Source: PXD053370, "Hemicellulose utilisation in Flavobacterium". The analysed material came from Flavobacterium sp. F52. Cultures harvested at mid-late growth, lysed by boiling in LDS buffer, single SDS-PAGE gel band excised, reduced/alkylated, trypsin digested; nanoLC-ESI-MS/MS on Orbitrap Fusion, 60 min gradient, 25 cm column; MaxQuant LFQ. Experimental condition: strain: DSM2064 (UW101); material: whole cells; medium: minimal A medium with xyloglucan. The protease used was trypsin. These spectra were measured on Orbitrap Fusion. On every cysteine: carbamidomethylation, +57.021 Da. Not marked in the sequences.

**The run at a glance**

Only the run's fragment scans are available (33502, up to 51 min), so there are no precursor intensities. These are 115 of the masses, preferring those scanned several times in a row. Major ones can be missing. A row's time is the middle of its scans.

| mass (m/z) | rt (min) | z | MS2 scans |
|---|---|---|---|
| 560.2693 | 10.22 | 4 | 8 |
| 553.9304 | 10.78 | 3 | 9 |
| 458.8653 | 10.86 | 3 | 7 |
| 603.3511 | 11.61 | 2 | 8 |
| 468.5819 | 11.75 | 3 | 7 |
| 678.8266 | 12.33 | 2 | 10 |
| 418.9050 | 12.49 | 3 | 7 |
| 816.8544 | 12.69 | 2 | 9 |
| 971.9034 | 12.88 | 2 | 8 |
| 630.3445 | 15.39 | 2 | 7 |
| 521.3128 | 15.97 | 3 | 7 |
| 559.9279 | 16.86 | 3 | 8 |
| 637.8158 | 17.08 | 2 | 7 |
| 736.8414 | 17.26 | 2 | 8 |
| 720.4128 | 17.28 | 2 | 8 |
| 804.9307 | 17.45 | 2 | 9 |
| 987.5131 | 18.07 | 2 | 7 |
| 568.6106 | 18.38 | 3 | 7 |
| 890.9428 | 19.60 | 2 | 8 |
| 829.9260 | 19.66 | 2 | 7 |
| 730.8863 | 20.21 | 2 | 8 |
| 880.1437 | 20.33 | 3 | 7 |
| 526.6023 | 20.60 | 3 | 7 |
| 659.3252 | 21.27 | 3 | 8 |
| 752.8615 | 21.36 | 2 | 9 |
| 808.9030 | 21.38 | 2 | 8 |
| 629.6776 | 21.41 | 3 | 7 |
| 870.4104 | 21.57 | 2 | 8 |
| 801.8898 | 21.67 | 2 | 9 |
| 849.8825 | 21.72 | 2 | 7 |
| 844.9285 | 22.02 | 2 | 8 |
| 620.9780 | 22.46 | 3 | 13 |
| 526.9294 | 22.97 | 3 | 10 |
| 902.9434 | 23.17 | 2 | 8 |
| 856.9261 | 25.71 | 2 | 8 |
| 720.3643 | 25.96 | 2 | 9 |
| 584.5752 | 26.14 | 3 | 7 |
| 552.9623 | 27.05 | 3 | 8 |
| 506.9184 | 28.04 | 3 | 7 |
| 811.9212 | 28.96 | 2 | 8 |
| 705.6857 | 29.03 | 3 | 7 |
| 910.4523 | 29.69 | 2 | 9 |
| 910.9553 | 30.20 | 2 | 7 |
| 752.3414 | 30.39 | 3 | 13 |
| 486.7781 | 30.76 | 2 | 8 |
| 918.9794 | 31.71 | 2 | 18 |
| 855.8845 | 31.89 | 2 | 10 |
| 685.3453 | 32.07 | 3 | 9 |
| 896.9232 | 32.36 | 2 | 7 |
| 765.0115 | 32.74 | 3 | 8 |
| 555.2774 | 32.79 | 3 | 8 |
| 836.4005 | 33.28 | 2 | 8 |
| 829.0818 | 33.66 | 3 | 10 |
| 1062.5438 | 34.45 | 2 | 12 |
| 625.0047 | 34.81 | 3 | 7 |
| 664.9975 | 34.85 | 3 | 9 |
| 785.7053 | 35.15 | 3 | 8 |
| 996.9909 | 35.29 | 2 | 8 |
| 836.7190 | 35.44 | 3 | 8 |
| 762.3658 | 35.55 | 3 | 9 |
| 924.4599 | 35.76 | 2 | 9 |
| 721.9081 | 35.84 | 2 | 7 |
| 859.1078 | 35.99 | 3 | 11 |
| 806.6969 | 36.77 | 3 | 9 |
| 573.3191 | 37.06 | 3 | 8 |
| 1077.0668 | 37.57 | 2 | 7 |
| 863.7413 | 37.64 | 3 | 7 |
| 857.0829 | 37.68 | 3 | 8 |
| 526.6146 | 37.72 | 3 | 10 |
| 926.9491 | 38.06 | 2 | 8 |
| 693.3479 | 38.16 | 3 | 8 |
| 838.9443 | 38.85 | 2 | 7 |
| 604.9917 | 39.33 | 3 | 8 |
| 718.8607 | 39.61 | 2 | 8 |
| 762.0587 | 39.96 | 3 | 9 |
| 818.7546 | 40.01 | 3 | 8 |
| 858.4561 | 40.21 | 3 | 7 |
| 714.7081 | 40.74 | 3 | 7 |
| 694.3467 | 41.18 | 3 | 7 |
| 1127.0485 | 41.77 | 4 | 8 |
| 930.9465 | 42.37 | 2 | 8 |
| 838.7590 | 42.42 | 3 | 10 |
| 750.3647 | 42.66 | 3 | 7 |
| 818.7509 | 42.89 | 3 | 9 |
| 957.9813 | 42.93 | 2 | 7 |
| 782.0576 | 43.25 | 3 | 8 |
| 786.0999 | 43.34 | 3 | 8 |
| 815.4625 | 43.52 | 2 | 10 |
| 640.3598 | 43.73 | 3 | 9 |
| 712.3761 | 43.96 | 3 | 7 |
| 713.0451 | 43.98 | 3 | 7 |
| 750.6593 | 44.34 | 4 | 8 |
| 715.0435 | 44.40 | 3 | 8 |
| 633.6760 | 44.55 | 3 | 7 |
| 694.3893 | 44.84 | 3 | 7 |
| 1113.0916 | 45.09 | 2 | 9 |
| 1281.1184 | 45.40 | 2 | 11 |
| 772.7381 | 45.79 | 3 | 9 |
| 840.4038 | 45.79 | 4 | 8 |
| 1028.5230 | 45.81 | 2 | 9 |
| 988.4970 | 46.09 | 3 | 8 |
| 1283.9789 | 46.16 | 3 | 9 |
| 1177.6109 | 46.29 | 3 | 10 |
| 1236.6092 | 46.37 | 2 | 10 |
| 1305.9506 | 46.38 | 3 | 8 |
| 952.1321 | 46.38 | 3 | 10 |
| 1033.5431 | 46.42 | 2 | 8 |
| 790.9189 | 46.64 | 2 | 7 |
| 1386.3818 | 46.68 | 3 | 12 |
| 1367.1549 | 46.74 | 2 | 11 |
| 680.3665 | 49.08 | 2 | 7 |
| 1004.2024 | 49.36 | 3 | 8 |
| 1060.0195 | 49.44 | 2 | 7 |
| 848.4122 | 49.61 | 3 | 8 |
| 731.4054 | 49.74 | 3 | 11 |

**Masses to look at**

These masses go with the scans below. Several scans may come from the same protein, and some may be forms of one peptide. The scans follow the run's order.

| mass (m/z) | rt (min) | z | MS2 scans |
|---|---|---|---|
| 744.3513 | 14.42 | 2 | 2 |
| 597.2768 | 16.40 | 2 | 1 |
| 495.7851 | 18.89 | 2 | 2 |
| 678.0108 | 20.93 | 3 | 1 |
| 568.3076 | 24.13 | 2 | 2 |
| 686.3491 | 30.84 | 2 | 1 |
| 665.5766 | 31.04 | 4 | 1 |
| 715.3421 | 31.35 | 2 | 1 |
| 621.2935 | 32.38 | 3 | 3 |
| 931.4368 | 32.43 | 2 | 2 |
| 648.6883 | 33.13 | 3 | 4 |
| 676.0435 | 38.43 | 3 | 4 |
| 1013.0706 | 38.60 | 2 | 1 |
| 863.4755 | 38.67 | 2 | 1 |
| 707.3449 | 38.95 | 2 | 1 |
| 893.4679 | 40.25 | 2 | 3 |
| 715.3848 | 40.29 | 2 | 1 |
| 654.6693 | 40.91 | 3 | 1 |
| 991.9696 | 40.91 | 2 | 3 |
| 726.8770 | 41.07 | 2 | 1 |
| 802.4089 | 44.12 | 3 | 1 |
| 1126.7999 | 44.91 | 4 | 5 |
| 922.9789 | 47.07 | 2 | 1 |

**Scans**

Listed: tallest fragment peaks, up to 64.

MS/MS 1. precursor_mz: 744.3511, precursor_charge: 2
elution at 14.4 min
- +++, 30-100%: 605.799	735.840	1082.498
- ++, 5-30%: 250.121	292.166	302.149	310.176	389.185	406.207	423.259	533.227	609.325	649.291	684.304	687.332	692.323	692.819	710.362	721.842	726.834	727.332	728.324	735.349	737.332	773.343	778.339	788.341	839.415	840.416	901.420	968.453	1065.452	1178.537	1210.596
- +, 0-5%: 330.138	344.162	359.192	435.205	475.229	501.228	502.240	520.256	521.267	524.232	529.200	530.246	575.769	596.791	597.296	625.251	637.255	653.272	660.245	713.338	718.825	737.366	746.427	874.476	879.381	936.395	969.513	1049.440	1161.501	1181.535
Match: NYKNEETGEIYK, confident, 99%
Annotated peaks:
250.121 a2
292.166 y2-H2O
310.176 y2
389.185 b3-NH3
406.207 b3
423.259 y3
501.228 int. KNEE
502.240 b4-H2O
520.256 b4
533.227 b9++
596.791 y10-H2O++
597.296 y10-H2O++ isotope
605.799 y10++
609.325 y5
649.291 b5
687.332 y11++
710.362 y6
735.349 precursor-H2O++
735.840 precursor-NH3++
778.339 b6
839.415 y7
879.381 b7
936.395 b8
968.453 y8
1065.452 b9
1082.498 y9
1161.501 b10-NH3
1178.537 b10
1210.596 y10

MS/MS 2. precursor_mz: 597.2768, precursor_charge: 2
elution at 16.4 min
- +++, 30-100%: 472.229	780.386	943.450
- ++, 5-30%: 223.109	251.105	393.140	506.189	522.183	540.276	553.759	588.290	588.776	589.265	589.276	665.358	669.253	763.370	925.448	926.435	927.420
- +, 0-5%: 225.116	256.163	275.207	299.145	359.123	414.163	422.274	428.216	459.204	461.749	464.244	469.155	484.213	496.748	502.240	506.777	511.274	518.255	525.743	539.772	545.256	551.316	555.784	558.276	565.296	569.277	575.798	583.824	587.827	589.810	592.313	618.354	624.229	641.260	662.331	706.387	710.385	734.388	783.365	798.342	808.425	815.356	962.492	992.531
Match: SYYDNEFKK, confident, 99%
Source protein: Thiol-disulfide oxidoreductase ResA (resA_2, A0AAC9CXA6, Flavobacterium anhuiense)
Annotated peaks:
223.109 a2
251.105 b2
275.207 y2
393.140 int. YDN
414.163 b3
422.274 y3
472.229 y7++
506.189 int. DNEF
522.183 int. YDNE
551.316 y4
553.759 y8++
665.358 y5
780.386 y6
943.450 y7

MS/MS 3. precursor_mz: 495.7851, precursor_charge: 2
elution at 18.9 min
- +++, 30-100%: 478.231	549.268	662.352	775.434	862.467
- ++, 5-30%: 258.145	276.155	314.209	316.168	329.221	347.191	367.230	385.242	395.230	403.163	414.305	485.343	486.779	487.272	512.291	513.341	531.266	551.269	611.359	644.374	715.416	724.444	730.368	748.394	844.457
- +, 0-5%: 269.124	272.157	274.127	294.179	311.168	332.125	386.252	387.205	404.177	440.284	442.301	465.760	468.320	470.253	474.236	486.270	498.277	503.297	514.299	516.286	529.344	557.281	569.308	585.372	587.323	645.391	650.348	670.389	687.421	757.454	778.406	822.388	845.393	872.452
Match: KSLIAMAEK, confident, 99%
Source protein: Branched-chain-amino-acid aminotransferase (NU08_0353, A0A444W5E2, Flavobacterium anhuiense)
Annotated peaks:
258.145 y2-H2O
276.155 y2
314.209 int. SLI
316.168 int. IAM
329.221 b3
332.125 int. MAE
347.191 y3
385.242 int. SLIA
387.205 int. IAMA
403.163 int. AMAE
414.305 a4
442.301 b4
478.231 y4
485.343 a5
486.779 precursor-H2O++
487.272 precursor-NH3++
513.341 b5
549.268 y5
644.374 b6
662.352 y6
687.421 a7
715.416 b7
775.434 y7
844.457 b8
862.467 y8

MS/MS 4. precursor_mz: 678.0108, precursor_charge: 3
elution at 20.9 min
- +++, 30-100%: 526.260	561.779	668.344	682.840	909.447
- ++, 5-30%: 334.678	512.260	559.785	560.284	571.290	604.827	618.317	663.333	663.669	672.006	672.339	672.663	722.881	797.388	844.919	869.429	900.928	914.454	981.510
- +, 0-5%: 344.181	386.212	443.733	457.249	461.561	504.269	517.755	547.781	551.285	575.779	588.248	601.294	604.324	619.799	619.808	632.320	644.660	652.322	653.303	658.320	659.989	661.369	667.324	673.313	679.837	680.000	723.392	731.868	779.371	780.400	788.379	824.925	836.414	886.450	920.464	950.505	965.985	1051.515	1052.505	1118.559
Match: TIEEDRGIHALEPNAPNR, confident, 99%
Annotated peaks:
334.678 y6++
344.181 b3
386.212 y3
457.249 y4
526.260 b9++
559.785 y10++
560.284 y10++ isotope
561.779 b10++
571.290 y5
588.248 b5
618.317 b11++
668.344 y6
672.006 precursor-H2O+++
672.339 precursor-NH3+++
682.840 b12++
722.881 y13++
779.371 y7-H2O
780.400 y14++
788.379 b14++
797.388 y7
836.414 y15-NH3++
844.919 y15++
900.928 y16-NH3++
909.447 y16++
914.454 b8
965.985 y17++
981.510 y9
1051.515 b9
1118.559 y10

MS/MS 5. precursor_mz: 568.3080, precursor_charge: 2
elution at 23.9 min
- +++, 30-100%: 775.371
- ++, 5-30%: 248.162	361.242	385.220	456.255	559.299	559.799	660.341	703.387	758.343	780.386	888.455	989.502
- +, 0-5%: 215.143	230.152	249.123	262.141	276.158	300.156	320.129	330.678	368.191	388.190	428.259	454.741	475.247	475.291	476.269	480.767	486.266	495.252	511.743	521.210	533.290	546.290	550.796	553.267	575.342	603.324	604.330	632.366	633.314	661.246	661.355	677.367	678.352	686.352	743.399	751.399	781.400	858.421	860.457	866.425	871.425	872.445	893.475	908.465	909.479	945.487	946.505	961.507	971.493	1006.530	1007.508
Match: RIDAFGDITK, confident, 99%
Source protein: N-carbamoylputrescine amidase (SAMN02927916_2465, A0ABY0LRG4, Flavobacterium anhuiense)
Annotated peaks:
230.152 y2-H2O
248.162 y2
300.156 int. IDA
330.678 b6++
361.242 y3
368.191 b3-NH3
385.220 b3
388.190 b7++
428.259 a4
456.255 b4
476.269 y4
495.252 b9++
533.290 y5
559.299 precursor-H2O++
559.799 precursor-NH3++
603.324 b5
660.341 b6
751.399 y7
758.343 b7-NH3
775.371 b7
860.457 a8
866.425 y8
871.425 b8-NH3
888.455 b8
961.507 y9-H2O
971.493 b9-H2O
989.502 b9

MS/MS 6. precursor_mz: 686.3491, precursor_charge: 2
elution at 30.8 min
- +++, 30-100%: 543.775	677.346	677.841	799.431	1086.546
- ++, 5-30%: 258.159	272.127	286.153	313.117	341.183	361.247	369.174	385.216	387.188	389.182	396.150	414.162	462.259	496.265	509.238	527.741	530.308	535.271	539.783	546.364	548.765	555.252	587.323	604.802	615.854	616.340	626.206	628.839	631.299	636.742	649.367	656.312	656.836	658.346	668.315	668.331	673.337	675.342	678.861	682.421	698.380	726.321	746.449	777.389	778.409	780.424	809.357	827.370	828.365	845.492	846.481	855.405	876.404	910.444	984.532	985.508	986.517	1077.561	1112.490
Match: DGLTWTHVSDLK, confident, 99%
Source protein: Thiol-disulfide oxidoreductase ResA (resA_2, A0AAC9CXA6, Flavobacterium anhuiense)
Annotated peaks:
341.183 y6-NH3++
369.174 b4-H2O
387.188 b4
389.182 int. TWT
462.259 y4
535.271 y9-NH3++
543.775 y9++
555.252 b5-H2O
628.839 y11++
656.312 b6-H2O
677.346 precursor-H2O++
677.841 precursor-NH3++
698.380 y6
799.431 y7
910.444 b8
985.508 y8
986.517 y8 isotope
1086.546 y9
1112.490 b10

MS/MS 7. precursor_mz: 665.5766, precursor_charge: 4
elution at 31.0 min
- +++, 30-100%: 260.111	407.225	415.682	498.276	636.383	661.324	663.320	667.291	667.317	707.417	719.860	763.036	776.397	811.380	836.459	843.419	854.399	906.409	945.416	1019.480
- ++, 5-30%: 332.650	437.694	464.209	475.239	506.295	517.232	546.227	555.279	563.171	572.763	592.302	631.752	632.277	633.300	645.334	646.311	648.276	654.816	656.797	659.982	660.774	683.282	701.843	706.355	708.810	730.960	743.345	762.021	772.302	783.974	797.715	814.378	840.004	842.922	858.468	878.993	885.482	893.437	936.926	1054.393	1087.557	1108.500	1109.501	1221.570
Match: MAGIYHNSAYIIDTDGTEAGLYRK, confident, 99%
Source protein: N-carbamoylputrescine amidase (SAMN02927916_2465, A0ABY0LRG4, Flavobacterium anhuiense)
Annotated peaks:
260.111 b3
437.694 b8++
464.209 b9-H2O++
546.227 b10-NH3++
555.279 y10++
636.383 y5
654.816 y12-NH3++
661.324 precursor-NH3++++
663.320 y12++
707.417 y6
719.860 y13++
763.036 y20+++
776.397 y14++
836.459 y7
843.419 y23+++
893.437 y16++
945.416 b9
1108.500 b10
1109.501 b10 isotope
1221.570 b11

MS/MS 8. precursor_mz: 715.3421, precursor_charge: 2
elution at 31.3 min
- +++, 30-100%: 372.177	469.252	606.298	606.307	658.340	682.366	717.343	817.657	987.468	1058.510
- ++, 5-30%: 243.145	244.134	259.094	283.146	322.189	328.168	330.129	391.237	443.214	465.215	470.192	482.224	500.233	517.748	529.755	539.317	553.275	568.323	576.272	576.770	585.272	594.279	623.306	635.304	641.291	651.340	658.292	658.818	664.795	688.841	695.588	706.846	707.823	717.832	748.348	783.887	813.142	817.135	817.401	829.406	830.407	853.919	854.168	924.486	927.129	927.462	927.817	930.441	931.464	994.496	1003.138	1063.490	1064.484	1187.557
Match: LEEAGTM(+15.99)NVFFR, confident, 99%
Source protein: Branched-chain-amino-acid aminotransferase (NU08_0353, A0A444W5E2, Flavobacterium anhuiense)
Annotated peaks:
322.189 y2
330.129 int. EEA
372.177 b3
443.214 b4
469.252 y3
482.224 b5-H2O
500.233 b5
529.755 y9++
568.323 y4
585.272 y10-H2O++
594.279 y10++
682.366 y5
829.406 y6
930.441 y7
987.468 y8
1058.510 y9
1187.557 y10

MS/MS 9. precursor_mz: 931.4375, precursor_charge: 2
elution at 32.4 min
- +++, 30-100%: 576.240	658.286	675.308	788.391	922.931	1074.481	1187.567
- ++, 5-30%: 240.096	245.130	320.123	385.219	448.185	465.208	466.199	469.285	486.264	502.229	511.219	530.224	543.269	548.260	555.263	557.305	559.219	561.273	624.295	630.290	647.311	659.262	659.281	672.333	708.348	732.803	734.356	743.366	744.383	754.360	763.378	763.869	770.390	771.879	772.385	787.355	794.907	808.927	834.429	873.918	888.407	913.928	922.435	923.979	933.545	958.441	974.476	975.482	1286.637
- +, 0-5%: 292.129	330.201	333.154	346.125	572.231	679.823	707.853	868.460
Match: DGFQQVIWTDDATHTK, confident, 99%
Source protein: Branched-chain-amino-acid aminotransferase (NU08_0353, A0A444W5E2, Flavobacterium anhuiense)
Annotated peaks:
292.129 a3
320.123 b3
333.154 int. GFQ
385.219 y3
448.185 b4
486.264 y4
557.305 y5
559.219 b5-NH3
576.240 b5
647.311 a6
658.286 b6-NH3
672.333 y6
675.308 b6
707.853 y12++
708.348 y12++ isotope
770.390 b7-H2O
771.879 y13++
772.385 y13++ isotope
787.355 y7
788.391 b7
873.918 y15++
888.407 y8
922.435 precursor-H2O++
922.931 precursor-NH3++
974.476 b8
1074.481 y9
1187.567 y10
1286.637 y11

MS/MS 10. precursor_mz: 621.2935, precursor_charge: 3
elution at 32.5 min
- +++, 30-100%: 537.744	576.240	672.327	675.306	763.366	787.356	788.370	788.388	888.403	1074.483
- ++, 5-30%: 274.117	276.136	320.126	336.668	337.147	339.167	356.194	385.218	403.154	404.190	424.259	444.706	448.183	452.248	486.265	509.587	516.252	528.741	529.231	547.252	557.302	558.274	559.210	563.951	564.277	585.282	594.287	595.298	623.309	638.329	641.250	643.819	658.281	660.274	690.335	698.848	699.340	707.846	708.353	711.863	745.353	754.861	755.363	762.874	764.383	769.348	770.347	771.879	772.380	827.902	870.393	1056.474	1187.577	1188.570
The same neutral mass as scan 9, in a different charge state and at about the same time. Recurring here: that scan's y5, y6, y7, y8, y9, y10, y12++ and y13++.
Match: DGFQQVIWTDDATHTK, confident, 99%
Source protein: Branched-chain-amino-acid aminotransferase (NU08_0353, A0A444W5E2, Flavobacterium anhuiense)
Annotated peaks:
276.136 int. FQ
320.126 b3
336.668 y6++
356.194 int. QQV
385.218 y3
404.190 int. FQQ
444.706 y8++
448.183 b4
486.265 y4
528.741 y9-H2O++
529.231 y9-NH3++
537.744 y9++
557.302 y5
559.210 b5-NH3
576.240 b5
585.282 y10-H2O++
594.287 y10++
643.819 y11++
658.281 b6-NH3
672.327 y6
675.306 b6
698.848 y12-H2O++
699.340 y12-NH3++
707.846 y12++
708.353 y12++ isotope
762.874 y13-H2O++
763.366 y13-NH3++
769.348 y7-H2O
771.879 y13++
772.380 y13++ isotope
787.356 y7
788.388 b7
870.393 y8-H2O
888.403 y8
1056.474 y9-H2O
1074.483 y9
1187.577 y10

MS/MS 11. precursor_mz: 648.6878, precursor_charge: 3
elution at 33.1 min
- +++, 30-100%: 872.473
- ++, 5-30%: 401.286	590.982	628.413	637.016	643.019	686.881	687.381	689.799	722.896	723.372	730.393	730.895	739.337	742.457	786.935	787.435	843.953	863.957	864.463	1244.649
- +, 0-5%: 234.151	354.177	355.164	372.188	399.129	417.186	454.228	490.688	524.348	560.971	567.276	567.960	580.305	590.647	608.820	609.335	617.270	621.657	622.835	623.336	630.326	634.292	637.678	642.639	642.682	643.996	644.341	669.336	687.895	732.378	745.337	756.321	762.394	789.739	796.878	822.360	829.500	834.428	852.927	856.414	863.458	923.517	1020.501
Match: TVGNLSKPEEFNNIIIR, confident, 99%
Annotated peaks:
354.177 b4-H2O
355.164 b4-NH3
372.188 b4
401.286 y3
622.835 y10++
623.336 y10++ isotope
628.413 y5
642.682 precursor-H2O+++
643.019 precursor-NH3+++
686.881 y11++
687.381 y11++ isotope
730.393 y12++
730.895 y12++ isotope
742.457 y6
786.935 y13++
787.435 y13++ isotope
843.953 y14++
863.458 y15-H2O++
863.957 y15-NH3++
864.463 y15-NH3++ isotope
872.473 y15++
1244.649 y10

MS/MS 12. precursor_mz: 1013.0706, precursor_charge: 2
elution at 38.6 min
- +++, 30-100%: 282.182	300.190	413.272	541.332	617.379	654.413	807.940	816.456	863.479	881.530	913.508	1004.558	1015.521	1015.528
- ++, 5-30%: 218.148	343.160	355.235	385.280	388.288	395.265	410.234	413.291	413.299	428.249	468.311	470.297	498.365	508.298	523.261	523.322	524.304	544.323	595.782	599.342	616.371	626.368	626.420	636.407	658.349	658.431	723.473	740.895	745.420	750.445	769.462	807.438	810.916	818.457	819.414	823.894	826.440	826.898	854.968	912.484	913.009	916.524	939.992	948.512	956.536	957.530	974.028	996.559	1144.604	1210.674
Match: ISVIQLNLNDVAENNLKK, confident, 99%
Source protein: N-carbamoylputrescine amidase (SAMN02927916_2465, A0ABY0LRG4, Flavobacterium anhuiense)
Annotated peaks:
282.182 b3-H2O
300.190 b3
343.160 int. LND
355.235 int. IQL
385.280 a4
388.288 y3
395.265 b4-H2O
413.272 b4
428.249 int. SVIQ
523.322 b5-H2O
524.304 b5-NH3
541.332 b5
599.342 y5-NH3
616.371 y5
626.420 a6
636.407 b6-H2O
654.413 b6
745.420 y6
750.445 b7-H2O
816.456 y7
854.968 y15-NH3++
863.479 y15++
881.530 b8
913.009 y16++
913.508 y16++ isotope
956.536 y17++
1004.558 precursor-NH3++
1144.604 y10

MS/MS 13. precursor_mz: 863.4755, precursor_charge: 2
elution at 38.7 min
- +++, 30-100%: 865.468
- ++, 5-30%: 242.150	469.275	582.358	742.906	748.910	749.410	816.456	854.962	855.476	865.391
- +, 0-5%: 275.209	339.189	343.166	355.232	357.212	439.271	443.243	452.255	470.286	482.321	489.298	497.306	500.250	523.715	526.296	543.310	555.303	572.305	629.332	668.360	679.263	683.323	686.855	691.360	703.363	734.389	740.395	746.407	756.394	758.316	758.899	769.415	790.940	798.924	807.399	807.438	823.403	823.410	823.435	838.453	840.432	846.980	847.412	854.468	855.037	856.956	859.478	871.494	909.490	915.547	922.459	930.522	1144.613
Compared with scan 12, this peptide measures about 299.19 Da lighter. Shared peaks include that scan's y7 and y10. Moved by the same mass: scan 12's b5 to 242.150 (b2 here), b6 to 355.232 (b3 here).
Match: IQLNLNDVAENNLKK, possible, 60%
Source protein: N-carbamoylputrescine amidase (SAMN02927916_2465, A0ABY0LRG4, Flavobacterium anhuiense), if the peptide is right
Annotated peaks:
242.150 b2
275.209 y2
355.232 b3
452.255 b4-NH3
469.275 b4
582.358 b5
629.332 y11++
734.389 y13-NH3++
742.906 y13++
816.456 y7
854.468 precursor-H2O++
854.962 precursor-NH3++
1144.613 y10

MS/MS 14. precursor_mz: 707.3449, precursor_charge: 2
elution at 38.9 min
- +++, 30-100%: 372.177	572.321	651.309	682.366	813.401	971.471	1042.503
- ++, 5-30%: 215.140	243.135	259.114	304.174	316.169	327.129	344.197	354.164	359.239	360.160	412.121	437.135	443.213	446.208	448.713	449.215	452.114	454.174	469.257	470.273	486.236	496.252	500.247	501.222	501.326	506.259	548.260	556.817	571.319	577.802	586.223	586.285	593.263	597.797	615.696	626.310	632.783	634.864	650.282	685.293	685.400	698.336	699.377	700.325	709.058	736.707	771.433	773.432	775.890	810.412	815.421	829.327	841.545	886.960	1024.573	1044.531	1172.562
Compared with scan 8, the neutral mass is about 15.99 Da lighter. Recurring here: that scan's b3, b4, y3 and y5. Moved by the same mass, divided by the ion's charge: scan 8's y6 to 813.401, y8 to 971.471, y9 to 1042.503, y10++ to 586.285.
Match: LEEAGTMNVFFR, confident, 99%
Source protein: Branched-chain-amino-acid aminotransferase (NU08_0353, A0A444W5E2, Flavobacterium anhuiense)
Annotated peaks:
215.140 a2
243.135 b2
304.174 y2-H2O
354.164 b3-H2O
372.177 b3
443.213 b4
446.208 int. TMNV
449.215 y7-NH3++
469.257 y3
486.236 y8++
586.285 y10++
682.366 y5
698.336 precursor-H2O++
813.401 y6
829.327 b8-NH3
971.471 y8
1042.503 y9

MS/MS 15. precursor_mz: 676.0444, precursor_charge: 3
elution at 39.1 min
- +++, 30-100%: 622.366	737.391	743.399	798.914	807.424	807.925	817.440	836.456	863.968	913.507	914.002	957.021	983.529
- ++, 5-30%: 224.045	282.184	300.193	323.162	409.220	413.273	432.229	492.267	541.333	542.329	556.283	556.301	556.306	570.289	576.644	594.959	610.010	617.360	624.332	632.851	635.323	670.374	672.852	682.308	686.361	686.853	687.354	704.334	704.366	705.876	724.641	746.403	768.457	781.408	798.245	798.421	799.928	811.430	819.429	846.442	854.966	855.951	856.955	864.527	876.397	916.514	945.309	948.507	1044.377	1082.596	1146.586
Relative to scan 12, the neutral mass is about 0.98 Da heavier. Recurring here: scan 12's b3, b4 and b5. Shifted by that mass, divided by the ion's charge: that scan's y5 to 617.360, y6 to 746.403, y7 to 817.440, y15++ to 863.968, y16++ to 913.507.
Match: ISVIQLNLNDVAENN(+0.98)LKK, possible, 55%; else ISVIQLNLNDVAEN(+0.98)NLKK, possible, 45%
Same sequence; the site is what is uncertain.
Source protein: N-carbamoylputrescine amidase (SAMN02927916_2465, A0ABY0LRG4, Flavobacterium anhuiense)
Annotated peaks (best match):
282.184 b3-H2O
300.193 b3
409.220 y7++
413.273 b4
541.333 b5
617.360 y5
670.374 precursor-NH3+++
686.853 y12++
687.354 y12++ isotope
743.399 y13++
746.403 y6
768.457 b7
798.421 y14-H2O++
798.914 y14-NH3++
807.424 y14++
807.925 y14++ isotope
817.440 y7
854.966 y15-H2O++
863.968 y15++
864.527 b8-NH3
913.507 y16++
914.002 y16++ isotope
916.514 y8
948.507 y17-NH3++
957.021 y17++

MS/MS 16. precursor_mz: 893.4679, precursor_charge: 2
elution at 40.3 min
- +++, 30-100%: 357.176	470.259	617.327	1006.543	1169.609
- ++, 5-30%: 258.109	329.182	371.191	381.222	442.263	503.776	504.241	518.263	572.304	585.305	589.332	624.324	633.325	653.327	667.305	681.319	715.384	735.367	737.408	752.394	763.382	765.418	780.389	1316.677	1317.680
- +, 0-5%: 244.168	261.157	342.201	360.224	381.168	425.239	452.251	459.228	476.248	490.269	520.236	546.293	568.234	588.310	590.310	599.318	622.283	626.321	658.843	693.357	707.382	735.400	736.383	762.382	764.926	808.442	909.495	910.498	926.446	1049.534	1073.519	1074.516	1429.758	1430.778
Match: GAEVLFYPTAIGWHPK, confident, 99%
Source protein: N-carbamoylputrescine amidase (SAMN02927916_2465, A0ABY0LRG4, Flavobacterium anhuiense)
Annotated peaks:
244.168 y2
258.109 b3
261.157 int. LF
329.182 a4
342.201 int. EVL
357.176 b4
381.168 int. GWH
381.222 y3
442.263 a5
452.251 b5-H2O
470.259 b5
503.776 y9++
585.305 y10++
589.332 a6
599.318 b6-H2O
617.327 b6
624.324 y5
658.843 y11++
715.384 y12++
737.408 y6
752.394 a7
762.382 b7-H2O
764.926 y13++
780.389 b7
808.442 y7
909.495 y8
910.498 y8 isotope
1006.543 y9
1049.534 b10
1169.609 y10
1316.677 y11
1317.680 y11 isotope
1429.758 y12

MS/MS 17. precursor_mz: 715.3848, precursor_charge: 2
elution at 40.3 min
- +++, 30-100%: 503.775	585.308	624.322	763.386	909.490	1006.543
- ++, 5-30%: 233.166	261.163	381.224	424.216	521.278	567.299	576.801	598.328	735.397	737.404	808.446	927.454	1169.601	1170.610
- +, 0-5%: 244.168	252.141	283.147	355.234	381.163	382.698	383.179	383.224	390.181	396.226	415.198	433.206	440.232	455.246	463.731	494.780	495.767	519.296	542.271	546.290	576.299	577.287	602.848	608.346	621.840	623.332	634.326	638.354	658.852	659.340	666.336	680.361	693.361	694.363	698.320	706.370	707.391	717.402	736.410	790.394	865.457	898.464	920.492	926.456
Compared with scan 16, this peptide measures about 356.17 Da lighter. Shared peaks include that scan's y6, y7, y8, y9, y9++, y10, y10++ and y11++. Moved by the same mass: scan 16's b6 to 261.163 (b2 here), b7 to 424.216 (b3 here), b10 to 693.361 (b6 here).
Match: LFYPTAIGWHPK, confident, 99%
Source protein: N-carbamoylputrescine amidase (SAMN02927916_2465, A0ABY0LRG4, Flavobacterium anhuiense)
Annotated peaks:
233.166 a2
244.168 y2
261.163 b2
381.163 int. GWH
381.224 y3
396.226 a3
424.216 b3
433.206 int. YPTA
455.246 y8++
494.780 y9-H2O++
503.775 y9++
521.278 b4
567.299 y4
576.299 y10-H2O++
576.801 y10-NH3++
585.308 y10++
624.322 y5
658.852 y11++
693.361 b6
706.370 precursor-H2O++
737.404 y6
808.446 y7
909.490 y8
1006.543 y9
1169.601 y10
1170.610 y10 isotope

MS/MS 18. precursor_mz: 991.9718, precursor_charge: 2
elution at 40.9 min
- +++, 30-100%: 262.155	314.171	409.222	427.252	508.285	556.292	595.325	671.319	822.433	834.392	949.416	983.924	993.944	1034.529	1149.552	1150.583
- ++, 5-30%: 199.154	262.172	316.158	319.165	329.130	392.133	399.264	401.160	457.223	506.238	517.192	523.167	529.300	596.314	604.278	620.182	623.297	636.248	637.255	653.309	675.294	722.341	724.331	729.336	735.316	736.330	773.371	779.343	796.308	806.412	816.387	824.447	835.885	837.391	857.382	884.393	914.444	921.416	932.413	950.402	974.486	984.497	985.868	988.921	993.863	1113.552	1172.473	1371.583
Match: VVDIEDYDPDNLSVFSR, confident, 99%
Annotated peaks:
262.155 y2
314.171 b3
409.222 y3
427.252 b4
508.285 y4
523.167 int. EDYD
556.292 b5
595.325 y5
653.309 b6-H2O
671.319 b6
816.387 b7-H2O
822.433 y7
834.392 b7
884.393 y15-NH3++
921.416 a8
949.416 b8
1034.529 y9
1149.552 y10
1371.583 b12-NH3

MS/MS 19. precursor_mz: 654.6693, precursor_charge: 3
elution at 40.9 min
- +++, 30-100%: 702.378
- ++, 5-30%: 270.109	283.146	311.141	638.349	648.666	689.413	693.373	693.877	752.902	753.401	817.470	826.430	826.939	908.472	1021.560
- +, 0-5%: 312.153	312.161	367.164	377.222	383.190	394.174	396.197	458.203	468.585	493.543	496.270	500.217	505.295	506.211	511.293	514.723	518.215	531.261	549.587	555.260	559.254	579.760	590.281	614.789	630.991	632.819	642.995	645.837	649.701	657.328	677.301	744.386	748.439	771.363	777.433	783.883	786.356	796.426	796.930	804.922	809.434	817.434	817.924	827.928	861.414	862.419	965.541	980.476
Match: FYFTPGDLGFQAIETKK, probable, 90%
Source protein: N-carbamoylputrescine amidase (SAMN02927916_2465, A0ABY0LRG4, Flavobacterium anhuiense)
Annotated peaks:
270.109 int. PGD
283.146 a2
311.141 b2
383.190 int. PGDL
458.203 b3
505.295 y4
511.293 y9++
531.261 a4
559.254 b4
648.666 precursor-H2O+++
689.413 y6
693.373 y13-H2O++
693.877 y13-NH3++
702.378 y13++
744.386 y14-NH3++
752.902 y14++
753.401 y14++ isotope
817.434 y15-H2O++
817.470 y7
817.924 y15-NH3++
826.430 y15++
826.939 y15++ isotope
1021.560 y9

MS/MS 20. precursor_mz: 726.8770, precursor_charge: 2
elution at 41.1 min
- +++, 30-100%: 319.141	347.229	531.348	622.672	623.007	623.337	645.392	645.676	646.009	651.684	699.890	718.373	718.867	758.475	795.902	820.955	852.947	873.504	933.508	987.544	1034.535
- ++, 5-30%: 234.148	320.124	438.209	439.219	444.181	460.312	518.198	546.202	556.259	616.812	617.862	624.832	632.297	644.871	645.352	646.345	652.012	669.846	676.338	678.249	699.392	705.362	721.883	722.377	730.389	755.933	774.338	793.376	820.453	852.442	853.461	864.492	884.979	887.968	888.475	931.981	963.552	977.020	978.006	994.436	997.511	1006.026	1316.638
Match: FGNFNDLNAILSK, confident, 99%
Annotated peaks:
234.148 y2
319.141 b3
347.229 y3
460.312 y4
531.348 y5
624.832 y11++
645.392 y6
678.249 b6-NH3
758.475 y7
873.504 y8
987.544 y9

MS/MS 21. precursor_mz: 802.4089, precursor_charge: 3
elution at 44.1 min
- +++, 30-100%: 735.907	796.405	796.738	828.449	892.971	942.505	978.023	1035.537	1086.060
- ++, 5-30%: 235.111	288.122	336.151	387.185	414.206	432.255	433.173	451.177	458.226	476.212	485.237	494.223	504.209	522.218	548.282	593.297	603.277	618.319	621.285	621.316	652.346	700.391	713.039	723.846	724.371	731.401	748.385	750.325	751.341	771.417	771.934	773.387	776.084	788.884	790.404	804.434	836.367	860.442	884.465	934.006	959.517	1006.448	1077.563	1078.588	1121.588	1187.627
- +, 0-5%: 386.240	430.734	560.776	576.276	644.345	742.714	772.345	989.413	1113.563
Match: YATDAVENAAIVDLVELADEKR, confident, 99%
Annotated peaks:
235.111 b2
336.151 b3
387.185 int. TDAV
430.734 y7++
432.255 y3
433.173 b4-H2O
451.177 b4
494.223 a5
504.209 b5-H2O
522.218 b5
603.277 b6-H2O
618.319 y5
621.285 b6
700.391 y12++
724.371 y20+++
731.401 y6
735.907 y13++
750.325 b7
771.417 y14++
796.405 precursor-H2O+++
796.738 precursor-NH3+++
828.449 y15++
860.442 y7
884.465 y16-NH3++
892.971 y16++
934.006 y17-NH3++
942.505 y17++
959.517 y8
978.023 y18++
989.413 b10-NH3
1006.448 b10
1035.537 y19++
1077.563 y20-NH3++
1086.060 y20++
1121.588 y21++
1187.627 y10

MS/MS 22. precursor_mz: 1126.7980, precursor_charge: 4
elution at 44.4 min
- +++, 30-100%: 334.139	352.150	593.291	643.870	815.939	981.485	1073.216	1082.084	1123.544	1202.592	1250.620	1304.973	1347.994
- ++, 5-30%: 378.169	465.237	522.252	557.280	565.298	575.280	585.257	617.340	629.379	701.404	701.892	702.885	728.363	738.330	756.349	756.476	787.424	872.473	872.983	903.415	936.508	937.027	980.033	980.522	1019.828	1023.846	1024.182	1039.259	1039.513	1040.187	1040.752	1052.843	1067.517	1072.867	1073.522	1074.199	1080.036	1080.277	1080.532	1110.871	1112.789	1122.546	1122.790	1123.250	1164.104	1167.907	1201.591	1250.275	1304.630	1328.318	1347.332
Match: no peptide assigned

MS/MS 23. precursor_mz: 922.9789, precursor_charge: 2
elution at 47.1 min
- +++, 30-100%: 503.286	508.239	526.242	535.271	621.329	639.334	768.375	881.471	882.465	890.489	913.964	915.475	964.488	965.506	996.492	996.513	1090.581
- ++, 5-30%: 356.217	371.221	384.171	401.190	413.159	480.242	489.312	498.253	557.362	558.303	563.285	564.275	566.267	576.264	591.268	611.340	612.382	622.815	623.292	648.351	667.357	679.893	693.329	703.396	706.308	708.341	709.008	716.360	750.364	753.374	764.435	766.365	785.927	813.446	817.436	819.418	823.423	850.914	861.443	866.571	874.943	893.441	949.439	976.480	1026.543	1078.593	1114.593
Match: no peptide assigned

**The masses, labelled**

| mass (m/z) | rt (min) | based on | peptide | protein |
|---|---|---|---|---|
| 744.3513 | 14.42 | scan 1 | NYKNEETGEIYK | - |
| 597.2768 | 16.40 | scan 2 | SYYDNEFKK | Thiol-disulfide oxidoreductase ResA (A0AAC9CXA6) |
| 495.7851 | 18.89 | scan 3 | KSLIAMAEK | Branched-chain-amino-acid aminotransferase (A0A444W5E2) |
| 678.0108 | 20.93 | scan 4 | TIEEDRGIHALEPNAPNR | - |
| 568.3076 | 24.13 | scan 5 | RIDAFGDITK | N-carbamoylputrescine amidase (A0ABY0LRG4) |
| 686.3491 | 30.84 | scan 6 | DGLTWTHVSDLK | Thiol-disulfide oxidoreductase ResA (A0AAC9CXA6) |
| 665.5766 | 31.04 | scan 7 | MAGIYHNSAYIIDTDGTEAGLYRK | N-carbamoylputrescine amidase (A0ABY0LRG4) |
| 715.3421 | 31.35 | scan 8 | LEEAGTM(+15.99)NVFFR | Branched-chain-amino-acid aminotransferase (A0A444W5E2) |
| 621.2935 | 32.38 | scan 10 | DGFQQVIWTDDATHTK | Branched-chain-amino-acid aminotransferase (A0A444W5E2) |
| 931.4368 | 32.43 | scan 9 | DGFQQVIWTDDATHTK | Branched-chain-amino-acid aminotransferase (A0A444W5E2) |
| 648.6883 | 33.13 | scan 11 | TVGNLSKPEEFNNIIIR | - |
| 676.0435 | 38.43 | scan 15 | ISVIQLNLNDVAENN(+0.98)LKK (site uncertain) | N-carbamoylputrescine amidase (A0ABY0LRG4) |
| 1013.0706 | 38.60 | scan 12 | ISVIQLNLNDVAENNLKK | N-carbamoylputrescine amidase (A0ABY0LRG4) |
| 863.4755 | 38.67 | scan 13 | IQLNLNDVAENNLKK (uncertain) | N-carbamoylputrescine amidase (A0ABY0LRG4), if the peptide is right |
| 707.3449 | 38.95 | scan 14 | LEEAGTMNVFFR | Branched-chain-amino-acid aminotransferase (A0A444W5E2) |
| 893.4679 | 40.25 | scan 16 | GAEVLFYPTAIGWHPK | N-carbamoylputrescine amidase (A0ABY0LRG4) |
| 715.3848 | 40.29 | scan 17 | LFYPTAIGWHPK | N-carbamoylputrescine amidase (A0ABY0LRG4) |
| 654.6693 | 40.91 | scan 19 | FYFTPGDLGFQAIETKK | N-carbamoylputrescine amidase (A0ABY0LRG4) |
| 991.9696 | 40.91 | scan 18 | VVDIEDYDPDNLSVFSR | - |
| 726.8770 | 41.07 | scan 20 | FGNFNDLNAILSK | - |
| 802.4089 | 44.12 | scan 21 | YATDAVENAAIVDLVELADEKR | - |
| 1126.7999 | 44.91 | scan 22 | no label | - |
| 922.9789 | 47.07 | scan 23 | no label | - |

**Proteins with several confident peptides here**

- Scans 2 and 6: 2 peptides of Thiol-disulfide oxidoreductase ResA (resA_2, A0AAC9CXA6, Flavobacterium anhuiense). These scans cover residues 123-131 and 318-329 of its 377 residues.
- Scans 3, 8, 9, 10 and 14: 3 peptides of Branched-chain-amino-acid aminotransferase (NU08_0353, A0A444W5E2, Flavobacterium anhuiense). These scans cover residues 215-242 and 263-271 of its 356 residues.
- Scans 5, 7, 12, 15, 16, 17 and 19: 6 peptides of N-carbamoylputrescine amidase (SAMN02927916_2465, A0ABY0LRG4, Flavobacterium anhuiense). These scans cover residues 15-32, 102-125, 138-154, 178-193 and 289-298 of its 303 residues. Scan 13 may belong here too.